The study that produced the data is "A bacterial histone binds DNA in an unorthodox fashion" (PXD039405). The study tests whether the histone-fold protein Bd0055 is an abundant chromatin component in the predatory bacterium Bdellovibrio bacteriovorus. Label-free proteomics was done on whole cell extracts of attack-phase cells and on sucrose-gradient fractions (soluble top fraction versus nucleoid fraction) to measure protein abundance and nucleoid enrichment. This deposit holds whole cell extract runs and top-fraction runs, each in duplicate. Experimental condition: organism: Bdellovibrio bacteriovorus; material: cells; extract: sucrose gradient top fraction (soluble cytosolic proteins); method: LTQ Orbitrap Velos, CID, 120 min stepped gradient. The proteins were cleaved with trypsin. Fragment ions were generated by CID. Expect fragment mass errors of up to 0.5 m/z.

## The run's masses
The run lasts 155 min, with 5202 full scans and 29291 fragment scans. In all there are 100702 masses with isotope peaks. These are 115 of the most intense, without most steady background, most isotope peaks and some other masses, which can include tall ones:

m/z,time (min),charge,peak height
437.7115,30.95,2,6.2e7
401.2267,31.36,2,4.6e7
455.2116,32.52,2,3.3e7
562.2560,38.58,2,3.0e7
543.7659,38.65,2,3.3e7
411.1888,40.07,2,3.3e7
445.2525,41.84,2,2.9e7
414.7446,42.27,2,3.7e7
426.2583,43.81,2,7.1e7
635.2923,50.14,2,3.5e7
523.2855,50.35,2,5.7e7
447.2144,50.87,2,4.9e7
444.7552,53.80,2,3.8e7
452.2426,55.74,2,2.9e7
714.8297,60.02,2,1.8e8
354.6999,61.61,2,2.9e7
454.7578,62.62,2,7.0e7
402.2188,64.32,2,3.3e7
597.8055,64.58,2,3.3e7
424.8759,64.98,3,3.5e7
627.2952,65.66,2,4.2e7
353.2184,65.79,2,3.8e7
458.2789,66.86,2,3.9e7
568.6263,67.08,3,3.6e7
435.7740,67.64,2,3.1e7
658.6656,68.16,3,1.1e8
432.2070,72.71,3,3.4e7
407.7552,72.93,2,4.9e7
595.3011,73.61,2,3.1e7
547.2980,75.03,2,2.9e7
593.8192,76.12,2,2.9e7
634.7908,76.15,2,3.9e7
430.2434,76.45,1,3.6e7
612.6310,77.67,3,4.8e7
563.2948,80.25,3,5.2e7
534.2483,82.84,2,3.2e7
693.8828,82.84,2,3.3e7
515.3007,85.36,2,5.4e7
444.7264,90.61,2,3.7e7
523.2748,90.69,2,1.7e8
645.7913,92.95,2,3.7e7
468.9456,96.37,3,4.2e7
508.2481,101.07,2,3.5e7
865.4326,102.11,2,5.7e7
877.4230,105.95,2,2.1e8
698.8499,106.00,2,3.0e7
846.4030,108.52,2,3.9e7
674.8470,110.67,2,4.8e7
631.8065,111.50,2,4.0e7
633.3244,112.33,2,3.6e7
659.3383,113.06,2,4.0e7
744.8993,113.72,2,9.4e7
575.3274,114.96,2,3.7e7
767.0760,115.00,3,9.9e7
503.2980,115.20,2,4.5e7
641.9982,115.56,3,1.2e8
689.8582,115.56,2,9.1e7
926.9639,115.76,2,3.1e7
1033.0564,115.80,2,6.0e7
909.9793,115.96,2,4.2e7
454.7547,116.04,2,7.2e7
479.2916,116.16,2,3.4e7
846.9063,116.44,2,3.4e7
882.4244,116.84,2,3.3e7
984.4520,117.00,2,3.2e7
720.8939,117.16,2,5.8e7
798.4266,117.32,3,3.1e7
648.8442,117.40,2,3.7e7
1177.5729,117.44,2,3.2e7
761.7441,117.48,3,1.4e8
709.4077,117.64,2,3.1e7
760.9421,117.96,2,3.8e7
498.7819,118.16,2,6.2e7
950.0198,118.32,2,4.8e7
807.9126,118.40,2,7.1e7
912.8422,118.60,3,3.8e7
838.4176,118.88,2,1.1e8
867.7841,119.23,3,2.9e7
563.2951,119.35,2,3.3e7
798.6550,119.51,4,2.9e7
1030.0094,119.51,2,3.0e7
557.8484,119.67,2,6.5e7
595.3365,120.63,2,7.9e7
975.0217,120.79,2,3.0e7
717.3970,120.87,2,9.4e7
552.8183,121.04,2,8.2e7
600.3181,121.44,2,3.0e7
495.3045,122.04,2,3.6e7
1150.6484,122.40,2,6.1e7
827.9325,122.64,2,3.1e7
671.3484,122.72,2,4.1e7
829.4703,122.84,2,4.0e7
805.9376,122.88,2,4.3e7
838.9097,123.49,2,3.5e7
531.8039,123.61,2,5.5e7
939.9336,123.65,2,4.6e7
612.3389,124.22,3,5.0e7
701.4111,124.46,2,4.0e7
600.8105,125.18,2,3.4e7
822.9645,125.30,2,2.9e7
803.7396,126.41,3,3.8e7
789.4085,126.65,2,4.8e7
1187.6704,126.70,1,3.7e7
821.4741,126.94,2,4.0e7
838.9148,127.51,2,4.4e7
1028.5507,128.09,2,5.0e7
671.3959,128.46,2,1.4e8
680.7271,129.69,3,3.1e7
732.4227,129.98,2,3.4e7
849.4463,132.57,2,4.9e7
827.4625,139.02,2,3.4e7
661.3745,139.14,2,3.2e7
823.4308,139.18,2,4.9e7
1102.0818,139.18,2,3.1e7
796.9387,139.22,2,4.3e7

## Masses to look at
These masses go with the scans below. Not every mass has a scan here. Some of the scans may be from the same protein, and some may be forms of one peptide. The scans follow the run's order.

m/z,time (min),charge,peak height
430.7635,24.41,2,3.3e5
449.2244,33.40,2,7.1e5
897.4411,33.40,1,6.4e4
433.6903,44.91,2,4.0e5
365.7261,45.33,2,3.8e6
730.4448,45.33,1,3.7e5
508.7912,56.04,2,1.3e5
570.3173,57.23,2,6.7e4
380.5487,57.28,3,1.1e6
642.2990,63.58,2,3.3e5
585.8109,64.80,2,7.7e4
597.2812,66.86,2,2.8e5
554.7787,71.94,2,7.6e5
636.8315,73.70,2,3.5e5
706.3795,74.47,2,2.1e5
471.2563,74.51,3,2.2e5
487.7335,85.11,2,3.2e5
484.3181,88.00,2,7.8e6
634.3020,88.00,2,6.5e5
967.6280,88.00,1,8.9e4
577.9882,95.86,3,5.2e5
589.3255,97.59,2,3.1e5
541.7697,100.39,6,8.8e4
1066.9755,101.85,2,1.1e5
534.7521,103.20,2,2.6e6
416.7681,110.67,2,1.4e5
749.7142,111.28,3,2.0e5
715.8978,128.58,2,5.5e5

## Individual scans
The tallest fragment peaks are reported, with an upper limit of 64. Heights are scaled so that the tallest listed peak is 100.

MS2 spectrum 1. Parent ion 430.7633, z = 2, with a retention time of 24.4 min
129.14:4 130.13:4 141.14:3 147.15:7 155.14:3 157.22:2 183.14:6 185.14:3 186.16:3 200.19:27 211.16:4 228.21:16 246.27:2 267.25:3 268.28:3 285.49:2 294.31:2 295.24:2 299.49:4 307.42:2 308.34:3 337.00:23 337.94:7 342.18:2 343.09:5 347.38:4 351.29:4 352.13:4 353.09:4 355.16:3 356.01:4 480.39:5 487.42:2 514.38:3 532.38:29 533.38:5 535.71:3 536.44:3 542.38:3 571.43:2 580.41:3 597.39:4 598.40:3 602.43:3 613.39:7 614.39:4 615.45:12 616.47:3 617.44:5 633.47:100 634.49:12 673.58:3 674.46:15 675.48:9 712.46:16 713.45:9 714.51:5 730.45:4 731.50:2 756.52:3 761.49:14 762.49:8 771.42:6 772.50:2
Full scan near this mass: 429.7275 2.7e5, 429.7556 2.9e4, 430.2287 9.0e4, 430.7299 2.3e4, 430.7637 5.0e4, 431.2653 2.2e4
Assignments: none
Sequence: no peptide assigned

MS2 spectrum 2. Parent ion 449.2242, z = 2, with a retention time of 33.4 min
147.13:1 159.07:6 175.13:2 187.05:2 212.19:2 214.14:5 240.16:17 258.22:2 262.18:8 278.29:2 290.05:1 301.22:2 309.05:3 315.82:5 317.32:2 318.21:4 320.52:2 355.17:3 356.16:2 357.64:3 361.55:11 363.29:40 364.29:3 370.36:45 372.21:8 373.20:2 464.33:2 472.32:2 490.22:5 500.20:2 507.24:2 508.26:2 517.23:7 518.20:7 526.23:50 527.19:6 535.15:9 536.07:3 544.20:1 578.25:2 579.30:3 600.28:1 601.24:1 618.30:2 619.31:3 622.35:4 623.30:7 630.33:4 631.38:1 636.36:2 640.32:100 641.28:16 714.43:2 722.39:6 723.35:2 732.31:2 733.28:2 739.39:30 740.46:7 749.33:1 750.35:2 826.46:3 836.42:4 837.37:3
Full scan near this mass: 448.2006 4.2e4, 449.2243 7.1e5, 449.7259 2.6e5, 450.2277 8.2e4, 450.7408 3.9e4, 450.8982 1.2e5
Assignments: 175.13 = y1, 262.18 = y2, 363.29 = y3, 526.23 = y4, 640.32 = y5, 739.39 = y6, 370.36 = y6²⁺, 826.46 = y7, 159.07 = b2, 258.22 = b3, 372.21 = b4, 535.15 = b5, 636.36 = b6, 723.35 = b7, 508.26 = y4-H2O, 622.35 = y5-H2O, 623.30 = y5-NH3, 722.39 = y6-NH3, 240.16 = b3-H2O, 355.17 = b4-NH3, 517.23 = b5-H2O, 618.30 = b6-H2O, 619.31 = b6-NH3, 507.24 = a5, 364.29 = y3 M+1, 373.20 = b4 M+1, 527.19 = y4 M+1, 536.07 = b5 M+1, 641.28 = y5 M+1, 740.46 = y6 M+1
Sequence: ASVNYTSR
How sure: 99%

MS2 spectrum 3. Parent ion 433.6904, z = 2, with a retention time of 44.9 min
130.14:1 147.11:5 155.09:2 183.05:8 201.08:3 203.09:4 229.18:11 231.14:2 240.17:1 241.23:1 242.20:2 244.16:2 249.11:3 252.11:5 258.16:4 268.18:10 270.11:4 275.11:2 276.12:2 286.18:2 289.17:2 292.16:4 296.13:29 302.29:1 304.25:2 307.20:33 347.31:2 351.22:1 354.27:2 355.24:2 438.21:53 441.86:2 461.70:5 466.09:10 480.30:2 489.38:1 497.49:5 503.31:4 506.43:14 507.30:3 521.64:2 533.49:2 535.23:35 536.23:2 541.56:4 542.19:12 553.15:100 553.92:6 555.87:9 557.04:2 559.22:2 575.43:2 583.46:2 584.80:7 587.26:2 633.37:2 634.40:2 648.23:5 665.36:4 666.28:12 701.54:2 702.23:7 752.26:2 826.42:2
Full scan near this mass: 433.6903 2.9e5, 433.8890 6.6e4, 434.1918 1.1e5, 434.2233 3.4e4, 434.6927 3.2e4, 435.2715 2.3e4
Assignments: 147.11 = y1, 307.20 = y2, 438.21 = y3, 553.15 = y4, 666.28 = y5, 201.08 = b2, 535.23 = y4-H2O, 268.18 = y4-H2O²⁺, 648.23 = y5-H2O, 183.05 = b2-H2O, 296.13 = b3-H2O, 542.19 = b5-H2O, 702.23 = b6-H2O
Sequence: EALDMC(cam)K
How sure: 99%

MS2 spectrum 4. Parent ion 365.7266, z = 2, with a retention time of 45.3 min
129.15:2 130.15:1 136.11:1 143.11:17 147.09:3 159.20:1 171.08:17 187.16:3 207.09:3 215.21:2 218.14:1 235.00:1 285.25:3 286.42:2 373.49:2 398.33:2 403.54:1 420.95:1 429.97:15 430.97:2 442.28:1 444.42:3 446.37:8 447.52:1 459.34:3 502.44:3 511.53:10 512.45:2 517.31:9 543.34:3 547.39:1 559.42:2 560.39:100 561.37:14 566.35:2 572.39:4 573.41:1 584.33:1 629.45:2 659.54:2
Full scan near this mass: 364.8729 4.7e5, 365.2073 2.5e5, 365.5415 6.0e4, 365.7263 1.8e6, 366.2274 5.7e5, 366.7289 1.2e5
Assignments: 147.09 = y1, 446.37 = y4, 560.39 = y5, 659.54 = y6, 171.08 = b2, 285.25 = b3, 543.34 = y5-NH3, 566.35 = b6-H2O, 143.11 = a2, 447.52 = y4 M+1, 561.37 = y5 M+1
Sequence: AVNLSVK
How sure: 95%

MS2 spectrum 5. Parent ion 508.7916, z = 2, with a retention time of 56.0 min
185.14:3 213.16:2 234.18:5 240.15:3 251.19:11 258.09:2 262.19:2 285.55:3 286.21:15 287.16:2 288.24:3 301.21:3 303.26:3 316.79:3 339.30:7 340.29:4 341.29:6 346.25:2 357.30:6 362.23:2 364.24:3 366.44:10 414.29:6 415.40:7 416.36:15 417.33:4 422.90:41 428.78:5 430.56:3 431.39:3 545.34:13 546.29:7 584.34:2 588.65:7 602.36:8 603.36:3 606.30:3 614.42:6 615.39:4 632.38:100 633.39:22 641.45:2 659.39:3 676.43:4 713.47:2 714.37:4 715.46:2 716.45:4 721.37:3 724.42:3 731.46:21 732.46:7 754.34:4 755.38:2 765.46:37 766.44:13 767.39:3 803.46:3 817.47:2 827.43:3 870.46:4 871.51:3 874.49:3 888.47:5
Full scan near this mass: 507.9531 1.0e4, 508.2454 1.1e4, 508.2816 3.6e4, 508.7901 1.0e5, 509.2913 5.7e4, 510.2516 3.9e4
Assignments: 303.26 = y2, 416.36 = y3, 545.34 = y4, 632.38 = y5, 731.46 = y6, 366.44 = y6²⁺, 422.90 = y7²⁺, 714.37 = b7, 870.46 = b8, 614.42 = y5-H2O, 713.47 = y6-H2O, 258.09 = a3, 286.21 = b3 or y2-NH3, 417.33 = y3 M+1, 633.39 = y5 M+1, 715.46 = b7 M+1, 732.46 = y6 M+1, 871.51 = b8 M+1
Sequence: GDLVSEIRK
How sure: 99%

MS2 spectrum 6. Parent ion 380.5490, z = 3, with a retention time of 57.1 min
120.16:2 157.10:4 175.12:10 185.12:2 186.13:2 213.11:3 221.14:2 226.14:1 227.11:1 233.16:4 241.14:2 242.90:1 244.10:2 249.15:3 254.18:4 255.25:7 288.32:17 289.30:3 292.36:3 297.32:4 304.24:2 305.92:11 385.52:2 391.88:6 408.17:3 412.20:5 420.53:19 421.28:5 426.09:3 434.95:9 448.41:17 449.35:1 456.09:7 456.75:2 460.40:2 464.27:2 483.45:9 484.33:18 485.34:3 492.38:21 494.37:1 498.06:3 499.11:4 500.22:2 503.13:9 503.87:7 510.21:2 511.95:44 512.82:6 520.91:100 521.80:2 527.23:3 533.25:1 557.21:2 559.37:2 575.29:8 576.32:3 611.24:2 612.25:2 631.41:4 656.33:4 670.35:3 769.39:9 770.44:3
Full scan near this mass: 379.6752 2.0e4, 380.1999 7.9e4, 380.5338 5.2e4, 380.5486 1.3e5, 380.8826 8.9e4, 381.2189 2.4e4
Assignments: 175.12 = y1, 484.33 = y4, 631.41 = y5, 492.38 = y8²⁺, 520.91 = y9²⁺, 408.17 = b4, 656.33 = b6, 769.39 = b7, 434.95 = b8²⁺, 511.95 = y9-H2O²⁺, 483.45 = b9²⁺ or y8-H2O²⁺, 485.34 = y4 M+1, 770.44 = b7 M+1
Sequence: VGNHTFLVPR
How sure: 99%

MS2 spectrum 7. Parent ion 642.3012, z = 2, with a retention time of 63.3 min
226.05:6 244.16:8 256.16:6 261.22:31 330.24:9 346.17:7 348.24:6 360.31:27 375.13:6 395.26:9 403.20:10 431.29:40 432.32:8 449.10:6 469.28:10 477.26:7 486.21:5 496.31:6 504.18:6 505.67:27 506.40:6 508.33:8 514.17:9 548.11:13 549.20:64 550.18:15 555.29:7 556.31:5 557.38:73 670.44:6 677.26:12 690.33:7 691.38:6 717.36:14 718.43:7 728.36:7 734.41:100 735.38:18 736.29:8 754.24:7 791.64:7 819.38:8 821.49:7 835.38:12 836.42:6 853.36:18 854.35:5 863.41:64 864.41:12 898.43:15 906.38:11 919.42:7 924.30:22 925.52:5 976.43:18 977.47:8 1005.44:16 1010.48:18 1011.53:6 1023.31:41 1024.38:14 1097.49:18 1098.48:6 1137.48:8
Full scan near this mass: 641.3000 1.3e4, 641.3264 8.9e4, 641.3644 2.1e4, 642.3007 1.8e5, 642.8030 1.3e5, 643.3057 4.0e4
Assignments: 261.22 = y2, 360.31 = y3, 431.29 = y4, 677.26 = y6, 734.41 = y7, 863.41 = y8, 1010.48 = y9, 505.67 = y9²⁺, 1097.49 = y10, 549.20 = y10²⁺, 550.18 = b5, 754.24 = b7, 853.36 = b8, 924.30 = b9, 1023.31 = b10, 1137.48 = b11, 244.16 = y2-NH3, 717.36 = y7-NH3, 256.16 = b3-H2O, 403.20 = b4-H2O, 835.38 = b8-H2O, 906.38 = b9-H2O, 1005.44 = b10-H2O, 718.43 = y7-NH3 M+1, 735.38 = y7 M+1, 836.42 = b8-H2O M+1, 854.35 = b8 M+1, 864.41 = y8 M+1, 1011.53 = y9 M+1, 1024.38 = b10 M+1, 1098.48 = y10 M+1
Sequence: GESFEGM(ox)VAVNK
How sure: 99%

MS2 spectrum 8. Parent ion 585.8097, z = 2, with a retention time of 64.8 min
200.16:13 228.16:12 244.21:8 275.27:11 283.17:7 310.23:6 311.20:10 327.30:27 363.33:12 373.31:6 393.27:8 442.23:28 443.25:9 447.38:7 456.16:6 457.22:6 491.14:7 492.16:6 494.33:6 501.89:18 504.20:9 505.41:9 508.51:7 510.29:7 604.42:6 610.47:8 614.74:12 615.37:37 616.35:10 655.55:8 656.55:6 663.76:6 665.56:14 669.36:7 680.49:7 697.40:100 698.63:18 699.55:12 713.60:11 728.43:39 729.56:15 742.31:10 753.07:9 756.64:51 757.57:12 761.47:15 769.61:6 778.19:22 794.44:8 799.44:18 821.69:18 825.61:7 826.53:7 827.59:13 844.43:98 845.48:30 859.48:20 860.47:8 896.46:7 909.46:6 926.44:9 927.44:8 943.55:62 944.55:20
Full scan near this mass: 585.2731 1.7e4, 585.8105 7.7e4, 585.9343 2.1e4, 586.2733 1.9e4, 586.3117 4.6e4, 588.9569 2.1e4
Assignments: 275.27 = y2, 447.38 = y4, 610.47 = y5, 697.40 = y6, 844.43 = y7, 943.55 = y8, 228.16 = b2, 327.30 = b3, 896.46 = b8, 373.31 = y3-NH3, 826.53 = y7-H2O, 310.23 = b3-NH3, 200.16 = a2, 845.48 = y7 M+1, 944.55 = y8 M+1
Sequence: NLVFSYGDKK
How sure: 95%

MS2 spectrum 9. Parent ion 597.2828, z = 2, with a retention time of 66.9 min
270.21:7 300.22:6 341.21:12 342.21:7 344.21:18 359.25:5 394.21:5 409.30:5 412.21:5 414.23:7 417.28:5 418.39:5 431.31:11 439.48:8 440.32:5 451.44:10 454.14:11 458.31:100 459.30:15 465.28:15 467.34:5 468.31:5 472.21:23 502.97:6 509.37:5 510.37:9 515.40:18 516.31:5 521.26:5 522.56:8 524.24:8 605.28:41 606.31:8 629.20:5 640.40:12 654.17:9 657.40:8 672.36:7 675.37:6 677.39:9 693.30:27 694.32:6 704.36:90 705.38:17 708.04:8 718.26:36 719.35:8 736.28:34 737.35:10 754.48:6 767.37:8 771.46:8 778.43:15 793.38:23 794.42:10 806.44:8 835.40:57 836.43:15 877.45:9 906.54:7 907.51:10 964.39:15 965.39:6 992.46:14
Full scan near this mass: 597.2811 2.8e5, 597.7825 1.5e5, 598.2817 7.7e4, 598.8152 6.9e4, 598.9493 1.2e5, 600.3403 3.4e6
Assignments: none
Sequence: no reliable match

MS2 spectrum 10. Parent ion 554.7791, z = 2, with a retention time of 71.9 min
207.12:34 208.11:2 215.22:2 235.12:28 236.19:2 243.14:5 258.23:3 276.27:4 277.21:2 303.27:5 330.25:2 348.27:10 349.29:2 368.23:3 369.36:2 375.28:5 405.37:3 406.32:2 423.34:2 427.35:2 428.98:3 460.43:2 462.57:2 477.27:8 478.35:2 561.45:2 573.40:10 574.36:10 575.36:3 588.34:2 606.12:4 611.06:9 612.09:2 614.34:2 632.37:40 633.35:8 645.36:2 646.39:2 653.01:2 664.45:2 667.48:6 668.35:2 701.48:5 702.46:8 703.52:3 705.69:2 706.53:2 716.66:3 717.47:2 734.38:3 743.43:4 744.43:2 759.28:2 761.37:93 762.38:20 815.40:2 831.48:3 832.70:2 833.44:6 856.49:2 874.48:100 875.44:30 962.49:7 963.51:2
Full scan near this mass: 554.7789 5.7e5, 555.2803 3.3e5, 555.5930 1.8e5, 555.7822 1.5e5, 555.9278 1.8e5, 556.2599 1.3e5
Assignments: 276.27 = y2, 375.28 = y3, 632.37 = y5, 761.37 = y6, 874.48 = y7, 235.12 = b2, 348.27 = b3, 477.27 = b4, 734.38 = b6, 833.44 = b7, 962.49 = b8, 258.23 = y2-H2O, 743.43 = y6-H2O, 330.25 = b3-H2O, 588.34 = b5-H2O, 815.40 = b7-H2O, 207.12 = a2, 478.35 = b4 M+1, 633.35 = y5 M+1, 762.38 = y6 M+1, 875.44 = y7 M+1, 963.51 = b8 M+1
Sequence: SFIEEQVEK
How sure: 99%

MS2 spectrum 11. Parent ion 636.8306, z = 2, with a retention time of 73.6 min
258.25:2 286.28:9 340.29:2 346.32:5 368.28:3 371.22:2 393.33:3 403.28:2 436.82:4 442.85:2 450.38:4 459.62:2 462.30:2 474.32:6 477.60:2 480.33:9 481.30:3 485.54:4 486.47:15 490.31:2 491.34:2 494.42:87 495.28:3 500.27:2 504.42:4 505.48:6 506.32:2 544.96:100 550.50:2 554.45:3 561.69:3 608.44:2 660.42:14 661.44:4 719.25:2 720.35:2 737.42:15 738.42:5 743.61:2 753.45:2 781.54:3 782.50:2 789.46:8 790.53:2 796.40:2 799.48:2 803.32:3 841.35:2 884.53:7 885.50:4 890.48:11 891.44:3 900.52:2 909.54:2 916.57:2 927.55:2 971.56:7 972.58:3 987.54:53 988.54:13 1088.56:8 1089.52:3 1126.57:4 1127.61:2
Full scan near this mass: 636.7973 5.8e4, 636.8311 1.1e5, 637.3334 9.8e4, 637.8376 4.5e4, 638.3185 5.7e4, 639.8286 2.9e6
Assignments: 346.32 = y3, 474.32 = y4, 660.42 = y5, 789.46 = y6, 890.48 = y7, 987.54 = y8, 494.42 = y8²⁺, 1088.56 = y9, 544.96 = y9²⁺, 286.28 = b3, 799.48 = b7, 927.55 = b8, 1126.57 = b10, 781.54 = b7-H2O, 909.54 = b8-H2O, 661.44 = y5 M+1, 790.53 = y6 M+1, 891.44 = y7 M+1, 988.54 = y8 M+1, 1089.52 = y9 M+1, 1127.61 = b10 M+1
Sequence: ALTPTEWQAQK
How sure: 99%

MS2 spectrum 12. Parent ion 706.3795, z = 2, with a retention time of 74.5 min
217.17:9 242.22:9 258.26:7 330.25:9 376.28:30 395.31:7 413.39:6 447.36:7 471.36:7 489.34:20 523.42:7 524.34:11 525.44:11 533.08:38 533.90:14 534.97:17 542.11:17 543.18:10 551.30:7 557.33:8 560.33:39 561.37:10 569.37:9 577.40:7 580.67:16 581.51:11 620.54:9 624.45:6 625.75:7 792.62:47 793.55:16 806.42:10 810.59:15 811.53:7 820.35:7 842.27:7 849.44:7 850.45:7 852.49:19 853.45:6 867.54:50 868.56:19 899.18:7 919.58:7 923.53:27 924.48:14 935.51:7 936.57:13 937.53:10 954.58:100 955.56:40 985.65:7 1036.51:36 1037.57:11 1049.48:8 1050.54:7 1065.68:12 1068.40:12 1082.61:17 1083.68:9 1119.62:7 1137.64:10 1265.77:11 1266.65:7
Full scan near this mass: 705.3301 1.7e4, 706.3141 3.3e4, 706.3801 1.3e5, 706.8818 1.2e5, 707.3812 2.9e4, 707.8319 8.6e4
Assignments: 376.28 = y3, 489.34 = y4, 560.33 = y5, 810.59 = y7, 867.54 = y8, 954.58 = y9, 1082.61 = y10, 542.11 = y10²⁺, 217.17 = b2, 330.25 = b3, 852.49 = b8, 923.53 = b9, 1036.51 = b10, 1137.64 = b11, 569.37 = b11²⁺, 1265.77 = b12, 258.26 = y2-NH3, 471.36 = y4-H2O, 849.44 = y8-H2O, 936.57 = y9-H2O, 1065.68 = y10-NH3, 533.08 = y10-H2O²⁺, 1119.62 = b11-H2O, 561.37 = y5 M+1, 811.53 = y7 M+1, 853.45 = b8 M+1, 868.56 = y8 M+1, 924.48 = b9 M+1, 955.56 = y9 M+1, 1037.57 = b10 M+1, 1083.68 = y10 M+1, 1266.65 = b12 M+1
Sequence: SELQSGLHALTQK
How sure: 99%

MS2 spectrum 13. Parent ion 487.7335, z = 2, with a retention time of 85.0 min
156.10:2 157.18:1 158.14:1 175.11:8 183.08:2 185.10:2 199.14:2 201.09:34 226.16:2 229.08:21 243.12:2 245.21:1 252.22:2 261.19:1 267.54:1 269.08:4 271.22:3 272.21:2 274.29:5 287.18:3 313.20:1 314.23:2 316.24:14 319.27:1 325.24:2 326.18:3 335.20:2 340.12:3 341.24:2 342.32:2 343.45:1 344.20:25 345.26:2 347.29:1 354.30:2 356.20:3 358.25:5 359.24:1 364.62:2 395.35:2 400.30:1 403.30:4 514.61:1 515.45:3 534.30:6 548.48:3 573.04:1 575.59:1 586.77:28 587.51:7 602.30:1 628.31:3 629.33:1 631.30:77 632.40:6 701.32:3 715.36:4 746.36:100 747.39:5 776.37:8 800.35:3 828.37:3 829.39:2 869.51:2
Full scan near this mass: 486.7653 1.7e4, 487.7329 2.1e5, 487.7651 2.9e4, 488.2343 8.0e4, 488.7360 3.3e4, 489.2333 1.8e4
Assignments: 175.11 = y1, 274.29 = y2, 403.30 = y3, 534.30 = y4, 631.30 = y5, 746.36 = y6, 229.08 = b2, 344.20 = b3, 701.32 = b6, 800.35 = b7, 326.18 = b3-H2O, 201.09 = a2, 316.24 = a3 or y5²⁺, 632.40 = y5 M+1, 747.39 = y6 M+1
Sequence: DIDPMEVR
How sure: 99%

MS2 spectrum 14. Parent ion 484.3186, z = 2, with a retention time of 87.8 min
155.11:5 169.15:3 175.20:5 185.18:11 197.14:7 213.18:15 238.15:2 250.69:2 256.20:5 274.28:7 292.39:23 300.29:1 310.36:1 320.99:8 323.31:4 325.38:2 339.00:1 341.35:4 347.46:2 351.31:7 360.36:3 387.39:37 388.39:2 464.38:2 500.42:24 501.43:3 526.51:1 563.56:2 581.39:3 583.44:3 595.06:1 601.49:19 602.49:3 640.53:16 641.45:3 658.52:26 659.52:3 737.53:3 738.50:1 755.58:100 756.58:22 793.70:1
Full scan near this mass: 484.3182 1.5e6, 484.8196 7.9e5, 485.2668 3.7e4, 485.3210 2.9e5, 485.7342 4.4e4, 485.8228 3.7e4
Assignments: 175.20 = y1, 274.28 = y2, 387.39 = y3, 500.42 = y4, 601.49 = y5, 658.52 = y6, 755.58 = y7, 213.18 = b2, 581.39 = b6, 256.20 = y2-H2O, 583.44 = y5-H2O, 640.53 = y6-H2O, 737.53 = y7-H2O, 563.56 = b6-H2O, 185.18 = a2, 292.39 = y5-H2O²⁺ or b3-H2O, 388.39 = y3 M+1, 501.43 = y4 M+1, 602.49 = y5 M+1, 659.52 = y6 M+1, 756.58 = y7 M+1
Sequence: VLPGTIIVR
How sure: 99%

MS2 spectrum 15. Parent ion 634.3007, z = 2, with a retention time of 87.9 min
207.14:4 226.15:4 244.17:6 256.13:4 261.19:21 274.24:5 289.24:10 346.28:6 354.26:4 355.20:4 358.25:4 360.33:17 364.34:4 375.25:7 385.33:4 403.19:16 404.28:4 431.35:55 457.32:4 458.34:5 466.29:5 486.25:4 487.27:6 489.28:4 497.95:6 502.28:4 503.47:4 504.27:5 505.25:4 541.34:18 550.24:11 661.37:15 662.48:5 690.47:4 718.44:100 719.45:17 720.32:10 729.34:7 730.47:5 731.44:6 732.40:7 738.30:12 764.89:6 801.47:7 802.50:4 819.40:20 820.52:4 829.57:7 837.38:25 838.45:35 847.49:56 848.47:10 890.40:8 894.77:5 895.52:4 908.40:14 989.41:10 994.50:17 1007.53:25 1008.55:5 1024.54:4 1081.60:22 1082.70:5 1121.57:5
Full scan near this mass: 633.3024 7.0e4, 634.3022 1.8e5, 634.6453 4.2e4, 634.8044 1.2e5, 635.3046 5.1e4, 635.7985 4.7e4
Compared with scan 7, this peptide measures about 16.00 Da lighter. Recurring here: scan 7's b5, y2, y3 and y4. Shifted by that mass: that scan's b7 to 738.30, b8 to 837.38, b9 to 908.40, b10 to 1007.53, b11 to 1121.57.
Assignments: 261.19 = y2, 360.33 = y3, 431.35 = y4, 661.37 = y6, 718.44 = y7, 847.49 = y8, 994.50 = y9, 497.95 = y9²⁺, 1081.60 = y10, 541.34 = y10²⁺, 274.24 = b3, 550.24 = b5, 738.30 = b7, 837.38 = b8, 908.40 = b9, 1007.53 = b10, 1121.57 = b11, 244.17 = y2-NH3, 256.13 = b3-H2O, 403.19 = b4-H2O, 819.40 = b8-H2O, 890.40 = b9-H2O, 989.41 = b10-H2O, 404.28 = b4-H2O M+1, 662.48 = y6 M+1, 719.45 = y7 M+1, 820.52 = b8-H2O M+1, 848.47 = y8 M+1, 1008.55 = b10 M+1, 1082.70 = y10 M+1
Sequence: GESFEGMVAVNK
How sure: 99%

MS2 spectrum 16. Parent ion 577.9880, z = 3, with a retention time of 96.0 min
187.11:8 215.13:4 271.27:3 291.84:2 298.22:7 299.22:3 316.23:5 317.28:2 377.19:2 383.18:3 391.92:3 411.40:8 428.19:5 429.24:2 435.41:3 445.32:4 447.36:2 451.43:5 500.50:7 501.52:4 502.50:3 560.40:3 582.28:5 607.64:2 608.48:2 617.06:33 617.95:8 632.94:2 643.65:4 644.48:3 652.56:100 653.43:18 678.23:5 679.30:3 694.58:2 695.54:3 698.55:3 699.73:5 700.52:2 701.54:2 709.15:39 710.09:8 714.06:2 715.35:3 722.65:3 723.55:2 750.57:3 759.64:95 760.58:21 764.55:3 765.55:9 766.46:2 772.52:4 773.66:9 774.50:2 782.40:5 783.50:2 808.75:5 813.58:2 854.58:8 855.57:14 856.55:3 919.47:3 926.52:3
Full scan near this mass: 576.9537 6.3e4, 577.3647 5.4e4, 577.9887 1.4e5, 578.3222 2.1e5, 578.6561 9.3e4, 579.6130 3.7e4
Assignments: 445.32 = y4, 582.28 = y5, 695.54 = y6, 782.40 = y7, 919.47 = y8, 560.40 = y10²⁺, 617.06 = y11²⁺, 652.56 = y12²⁺, 709.15 = y13²⁺, 759.64 = y14²⁺, 215.13 = b2, 316.23 = b3, 813.58 = b8, 765.55 = y7-NH3, 187.11 = a2, 766.46 = y7-NH3 M+1, 783.50 = y7 M+1
Sequence: DVTIAIVTHSLHQAAR
How sure: 99%

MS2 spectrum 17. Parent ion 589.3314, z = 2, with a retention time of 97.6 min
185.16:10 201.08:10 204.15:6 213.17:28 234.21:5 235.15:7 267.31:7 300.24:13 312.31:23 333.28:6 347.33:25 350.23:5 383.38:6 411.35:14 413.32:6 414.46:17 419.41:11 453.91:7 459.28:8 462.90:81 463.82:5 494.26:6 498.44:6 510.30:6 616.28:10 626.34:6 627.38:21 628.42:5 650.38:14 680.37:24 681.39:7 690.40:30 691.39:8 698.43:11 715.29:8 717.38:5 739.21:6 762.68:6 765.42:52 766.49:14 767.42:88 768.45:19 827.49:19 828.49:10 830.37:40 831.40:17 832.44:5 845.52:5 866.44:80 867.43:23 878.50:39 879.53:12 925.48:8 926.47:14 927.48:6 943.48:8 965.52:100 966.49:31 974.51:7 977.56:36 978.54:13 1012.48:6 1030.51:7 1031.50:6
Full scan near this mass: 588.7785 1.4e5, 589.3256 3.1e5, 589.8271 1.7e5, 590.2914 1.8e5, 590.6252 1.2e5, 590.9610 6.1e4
Assignments: 204.15 = y2, 333.28 = y3, 680.37 = y6, 767.42 = y7, 866.44 = y8, 965.52 = y9, 213.17 = b2, 312.31 = b3, 411.35 = b4, 498.44 = b5, 627.38 = b6, 698.43 = b7, 845.52 = b8, 974.51 = b9, 827.49 = b8-H2O, 185.16 = a2, 383.38 = a4, 628.42 = b6 M+1, 681.39 = y6 M+1, 768.45 = y7 M+1, 828.49 = b8-H2O M+1, 867.43 = y8 M+1, 966.49 = y9 M+1
Sequence: VLVVSEAFEGK
How sure: 90%

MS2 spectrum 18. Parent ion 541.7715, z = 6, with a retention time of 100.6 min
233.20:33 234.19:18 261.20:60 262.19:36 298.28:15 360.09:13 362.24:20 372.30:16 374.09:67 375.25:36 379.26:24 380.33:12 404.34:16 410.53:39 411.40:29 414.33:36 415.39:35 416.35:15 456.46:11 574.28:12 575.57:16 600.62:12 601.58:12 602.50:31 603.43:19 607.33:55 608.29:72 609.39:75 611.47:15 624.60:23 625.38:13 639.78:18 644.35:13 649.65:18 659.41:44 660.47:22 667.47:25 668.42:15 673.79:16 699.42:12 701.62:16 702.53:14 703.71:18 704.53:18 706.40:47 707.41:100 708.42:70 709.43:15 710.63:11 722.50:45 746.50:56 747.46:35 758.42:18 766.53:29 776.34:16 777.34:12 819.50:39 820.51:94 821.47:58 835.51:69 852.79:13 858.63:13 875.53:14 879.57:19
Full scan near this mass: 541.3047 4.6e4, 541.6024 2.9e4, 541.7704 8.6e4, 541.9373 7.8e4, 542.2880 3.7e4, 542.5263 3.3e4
Assignments: none
Sequence: none found

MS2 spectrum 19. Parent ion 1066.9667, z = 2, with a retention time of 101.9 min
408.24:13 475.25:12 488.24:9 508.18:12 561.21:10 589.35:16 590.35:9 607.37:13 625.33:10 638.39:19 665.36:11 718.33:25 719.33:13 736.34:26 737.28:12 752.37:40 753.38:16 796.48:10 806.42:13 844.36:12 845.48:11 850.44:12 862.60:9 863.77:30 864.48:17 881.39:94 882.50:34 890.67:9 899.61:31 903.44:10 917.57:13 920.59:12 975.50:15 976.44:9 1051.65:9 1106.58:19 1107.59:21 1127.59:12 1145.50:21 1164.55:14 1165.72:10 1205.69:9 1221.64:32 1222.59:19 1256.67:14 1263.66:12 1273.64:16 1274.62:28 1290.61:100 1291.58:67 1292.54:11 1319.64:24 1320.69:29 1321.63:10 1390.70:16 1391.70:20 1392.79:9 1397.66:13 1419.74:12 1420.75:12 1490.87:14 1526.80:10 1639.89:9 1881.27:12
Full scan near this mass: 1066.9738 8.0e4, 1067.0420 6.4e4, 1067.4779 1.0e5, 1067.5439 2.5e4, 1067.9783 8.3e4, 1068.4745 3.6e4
Assignments: none
Sequence: unassigned

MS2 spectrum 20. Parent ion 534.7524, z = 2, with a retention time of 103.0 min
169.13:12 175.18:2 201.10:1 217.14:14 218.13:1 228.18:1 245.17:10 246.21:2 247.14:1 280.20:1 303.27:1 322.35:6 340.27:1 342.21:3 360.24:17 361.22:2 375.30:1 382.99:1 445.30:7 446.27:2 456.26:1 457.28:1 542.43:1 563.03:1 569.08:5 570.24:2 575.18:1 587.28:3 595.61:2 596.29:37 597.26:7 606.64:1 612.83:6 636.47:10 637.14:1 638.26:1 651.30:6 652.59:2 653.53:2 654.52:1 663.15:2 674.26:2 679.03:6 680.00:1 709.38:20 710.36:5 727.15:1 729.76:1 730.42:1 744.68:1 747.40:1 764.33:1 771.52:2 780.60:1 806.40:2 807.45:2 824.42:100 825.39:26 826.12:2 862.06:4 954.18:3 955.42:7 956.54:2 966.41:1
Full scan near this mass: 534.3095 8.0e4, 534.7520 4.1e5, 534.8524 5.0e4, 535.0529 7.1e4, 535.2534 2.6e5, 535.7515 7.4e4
Assignments: 322.35 = y2, 596.29 = y4, 709.38 = y5, 824.42 = y6, 955.42 = y7, 245.17 = b2, 360.24 = b3, 587.28 = b5, 806.40 = y6-H2O, 342.21 = b3-H2O, 217.14 = a2, 445.30 = a4, 361.22 = b3 M+1, 597.26 = y4 M+1, 710.36 = y5 M+1, 825.39 = y6 M+1, 956.54 = y7 M+1
Sequence: LMDLNC(cam)FR
How sure: 99%

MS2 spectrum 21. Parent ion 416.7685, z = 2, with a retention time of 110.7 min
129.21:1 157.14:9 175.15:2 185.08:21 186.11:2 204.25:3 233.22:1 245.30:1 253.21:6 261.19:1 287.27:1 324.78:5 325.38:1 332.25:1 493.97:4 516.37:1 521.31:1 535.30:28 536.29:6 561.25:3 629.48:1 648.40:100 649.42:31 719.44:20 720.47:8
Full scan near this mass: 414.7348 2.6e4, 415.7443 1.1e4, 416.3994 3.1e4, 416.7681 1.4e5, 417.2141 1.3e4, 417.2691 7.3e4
Assignments: 204.25 = y2, 535.30 = y5, 648.40 = y6, 324.78 = y6²⁺, 719.44 = y7, 185.08 = b2, 157.14 = a2, 536.29 = y5 M+1, 649.42 = y6 M+1, 720.47 = y7 M+1
Sequence: IALFALGK
How sure: 99%

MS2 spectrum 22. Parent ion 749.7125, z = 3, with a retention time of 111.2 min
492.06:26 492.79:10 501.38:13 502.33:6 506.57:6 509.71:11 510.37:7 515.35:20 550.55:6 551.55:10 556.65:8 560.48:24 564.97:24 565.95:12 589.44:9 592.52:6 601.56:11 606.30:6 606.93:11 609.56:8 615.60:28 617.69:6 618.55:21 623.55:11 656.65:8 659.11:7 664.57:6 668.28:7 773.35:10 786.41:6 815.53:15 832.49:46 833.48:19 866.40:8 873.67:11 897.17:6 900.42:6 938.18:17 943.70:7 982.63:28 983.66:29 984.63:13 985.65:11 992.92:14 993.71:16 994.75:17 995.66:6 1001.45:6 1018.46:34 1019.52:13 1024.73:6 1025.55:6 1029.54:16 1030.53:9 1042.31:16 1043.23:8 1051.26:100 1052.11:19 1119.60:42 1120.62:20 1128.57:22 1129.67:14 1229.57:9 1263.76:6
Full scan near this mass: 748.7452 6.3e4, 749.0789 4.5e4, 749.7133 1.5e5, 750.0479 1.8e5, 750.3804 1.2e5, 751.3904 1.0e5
Assignments: 589.44 = y5, 832.49 = y7, 1018.46 = y8, 1119.60 = y9, 560.48 = y9²⁺, 943.70 = y16²⁺, 992.92 = y17²⁺, 786.41 = b7, 900.42 = b8, 1029.54 = b9, 515.35 = b9²⁺, 1128.57 = b10, 564.97 = b10²⁺, 1229.57 = b11, 615.60 = b11²⁺, 773.35 = b13²⁺, 873.67 = b15²⁺, 938.18 = b16²⁺, 994.75 = b17²⁺, 1051.26 = b18²⁺, 606.30 = b11-H2O²⁺, 833.48 = y7 M+1, 1019.52 = y8 M+1, 1030.53 = b9 M+1, 1120.62 = y9 M+1, 1129.67 = b10 M+1
Sequence: YVVSHSLNEVTWENSELIK
How sure: 99%

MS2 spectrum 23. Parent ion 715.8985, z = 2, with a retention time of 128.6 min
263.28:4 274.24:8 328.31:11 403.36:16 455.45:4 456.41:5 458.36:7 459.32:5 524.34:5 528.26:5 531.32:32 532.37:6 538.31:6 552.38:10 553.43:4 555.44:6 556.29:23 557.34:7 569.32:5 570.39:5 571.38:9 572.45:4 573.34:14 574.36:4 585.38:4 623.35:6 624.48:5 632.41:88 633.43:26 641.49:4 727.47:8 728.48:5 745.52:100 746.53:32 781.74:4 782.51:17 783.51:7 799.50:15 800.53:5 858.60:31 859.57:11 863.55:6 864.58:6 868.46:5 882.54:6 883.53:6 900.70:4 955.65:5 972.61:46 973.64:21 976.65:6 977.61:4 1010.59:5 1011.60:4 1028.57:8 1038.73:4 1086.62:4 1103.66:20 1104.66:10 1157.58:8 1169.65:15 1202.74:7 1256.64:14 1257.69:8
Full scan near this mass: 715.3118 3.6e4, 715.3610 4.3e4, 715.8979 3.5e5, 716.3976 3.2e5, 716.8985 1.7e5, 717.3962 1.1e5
Assignments: 274.24 = y2, 531.32 = y4, 632.41 = y5, 745.52 = y6, 1086.62 = y9, 458.36 = b4, 799.50 = b7, 900.70 = b8, 1157.58 = b10, 1256.64 = b11, 727.47 = y6-H2O, 955.65 = y8-H2O, 328.31 = b3-NH3, 569.32 = b5-H2O, 782.51 = b7-NH3, 882.54 = b8-H2O, 532.37 = y4 M+1, 633.43 = y5 M+1, 746.53 = y6 M+1, 783.51 = b7-NH3 M+1, 800.53 = b7 M+1, 1257.69 = b11 M+1
Sequence: TKDIEVLTEQVR
How sure: 98%

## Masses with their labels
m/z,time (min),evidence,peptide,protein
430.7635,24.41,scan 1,not assigned,-
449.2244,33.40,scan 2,ASVNYTSR,Acyl-CoA thioester hydrolase (Q6MM21)
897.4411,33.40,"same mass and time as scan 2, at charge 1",ASVNYTSR,Acyl-CoA thioester hydrolase (Q6MM21)
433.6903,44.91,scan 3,EALDMC(cam)K,cwlJ
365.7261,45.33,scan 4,AVNLSVK,cwlJ
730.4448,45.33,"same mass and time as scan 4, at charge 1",AVNLSVK,cwlJ
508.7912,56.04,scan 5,GDLVSEIRK,Putative secreted protein (Q6MQX9)
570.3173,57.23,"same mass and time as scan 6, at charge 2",VGNHTFLVPR,cwlJ
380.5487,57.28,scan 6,VGNHTFLVPR,cwlJ
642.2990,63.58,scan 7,GESFEGM(ox)VAVNK,cwlJ
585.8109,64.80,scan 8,NLVFSYGDKK,pstB
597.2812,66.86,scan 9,not assigned,-
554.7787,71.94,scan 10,SFIEEQVEK,pstB
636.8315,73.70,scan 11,ALTPTEWQAQK,bolA
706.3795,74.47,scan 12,SELQSGLHALTQK,bolA
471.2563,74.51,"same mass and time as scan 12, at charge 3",SELQSGLHALTQK,bolA
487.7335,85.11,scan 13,DIDPMEVR,pstB
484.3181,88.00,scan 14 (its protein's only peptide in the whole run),VLPGTIIVR,rpmA (rests on one peptide)
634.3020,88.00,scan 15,GESFEGMVAVNK,cwlJ
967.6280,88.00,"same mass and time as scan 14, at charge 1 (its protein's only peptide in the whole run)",VLPGTIIVR,rpmA (rests on one peptide)
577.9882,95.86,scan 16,DVTIAIVTHSLHQAAR,pstB
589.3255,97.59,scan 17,VLVVSEAFEGK,bolA
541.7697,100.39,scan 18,not assigned,-
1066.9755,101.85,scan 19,not assigned,-
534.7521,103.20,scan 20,LMDLNC(cam)FR,rpsM
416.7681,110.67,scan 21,IALFALGK,glnE
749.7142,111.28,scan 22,YVVSHSLNEVTWENSELIK,Putative secreted protein (Q6MQX9)
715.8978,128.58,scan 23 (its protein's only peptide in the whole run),TKDIEVLTEQVR,a variant or close relative of flhA (rests on one peptide)

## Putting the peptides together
- Scans 3, 4, 6, 7 and 15: 4 peptides of Probable cell wall hydrolase (cwlJ, Q6MP72). These scans cover residues 83-94, 139-145, 147-153 and 182-191 of its 221 residues.
- Scans 5 and 22: 2 peptides of Putative secreted protein (Bd0323, Q6MQX9). These scans cover residues 107-134 of its 216 residues.
- Scans 8, 10, 13 and 16: 4 peptides of Phosphate import ATP-binding protein PstB (pstB, Q6MMH0). These scans cover residues 11-20, 81-88, 122-130 and 200-215 of its 255 residues.
- Scans 11, 12 and 17: 3 peptides of BolA-like protein (bolA, Q6MND0). These scans cover residues 42-52 and 67-90 of its 110 residues.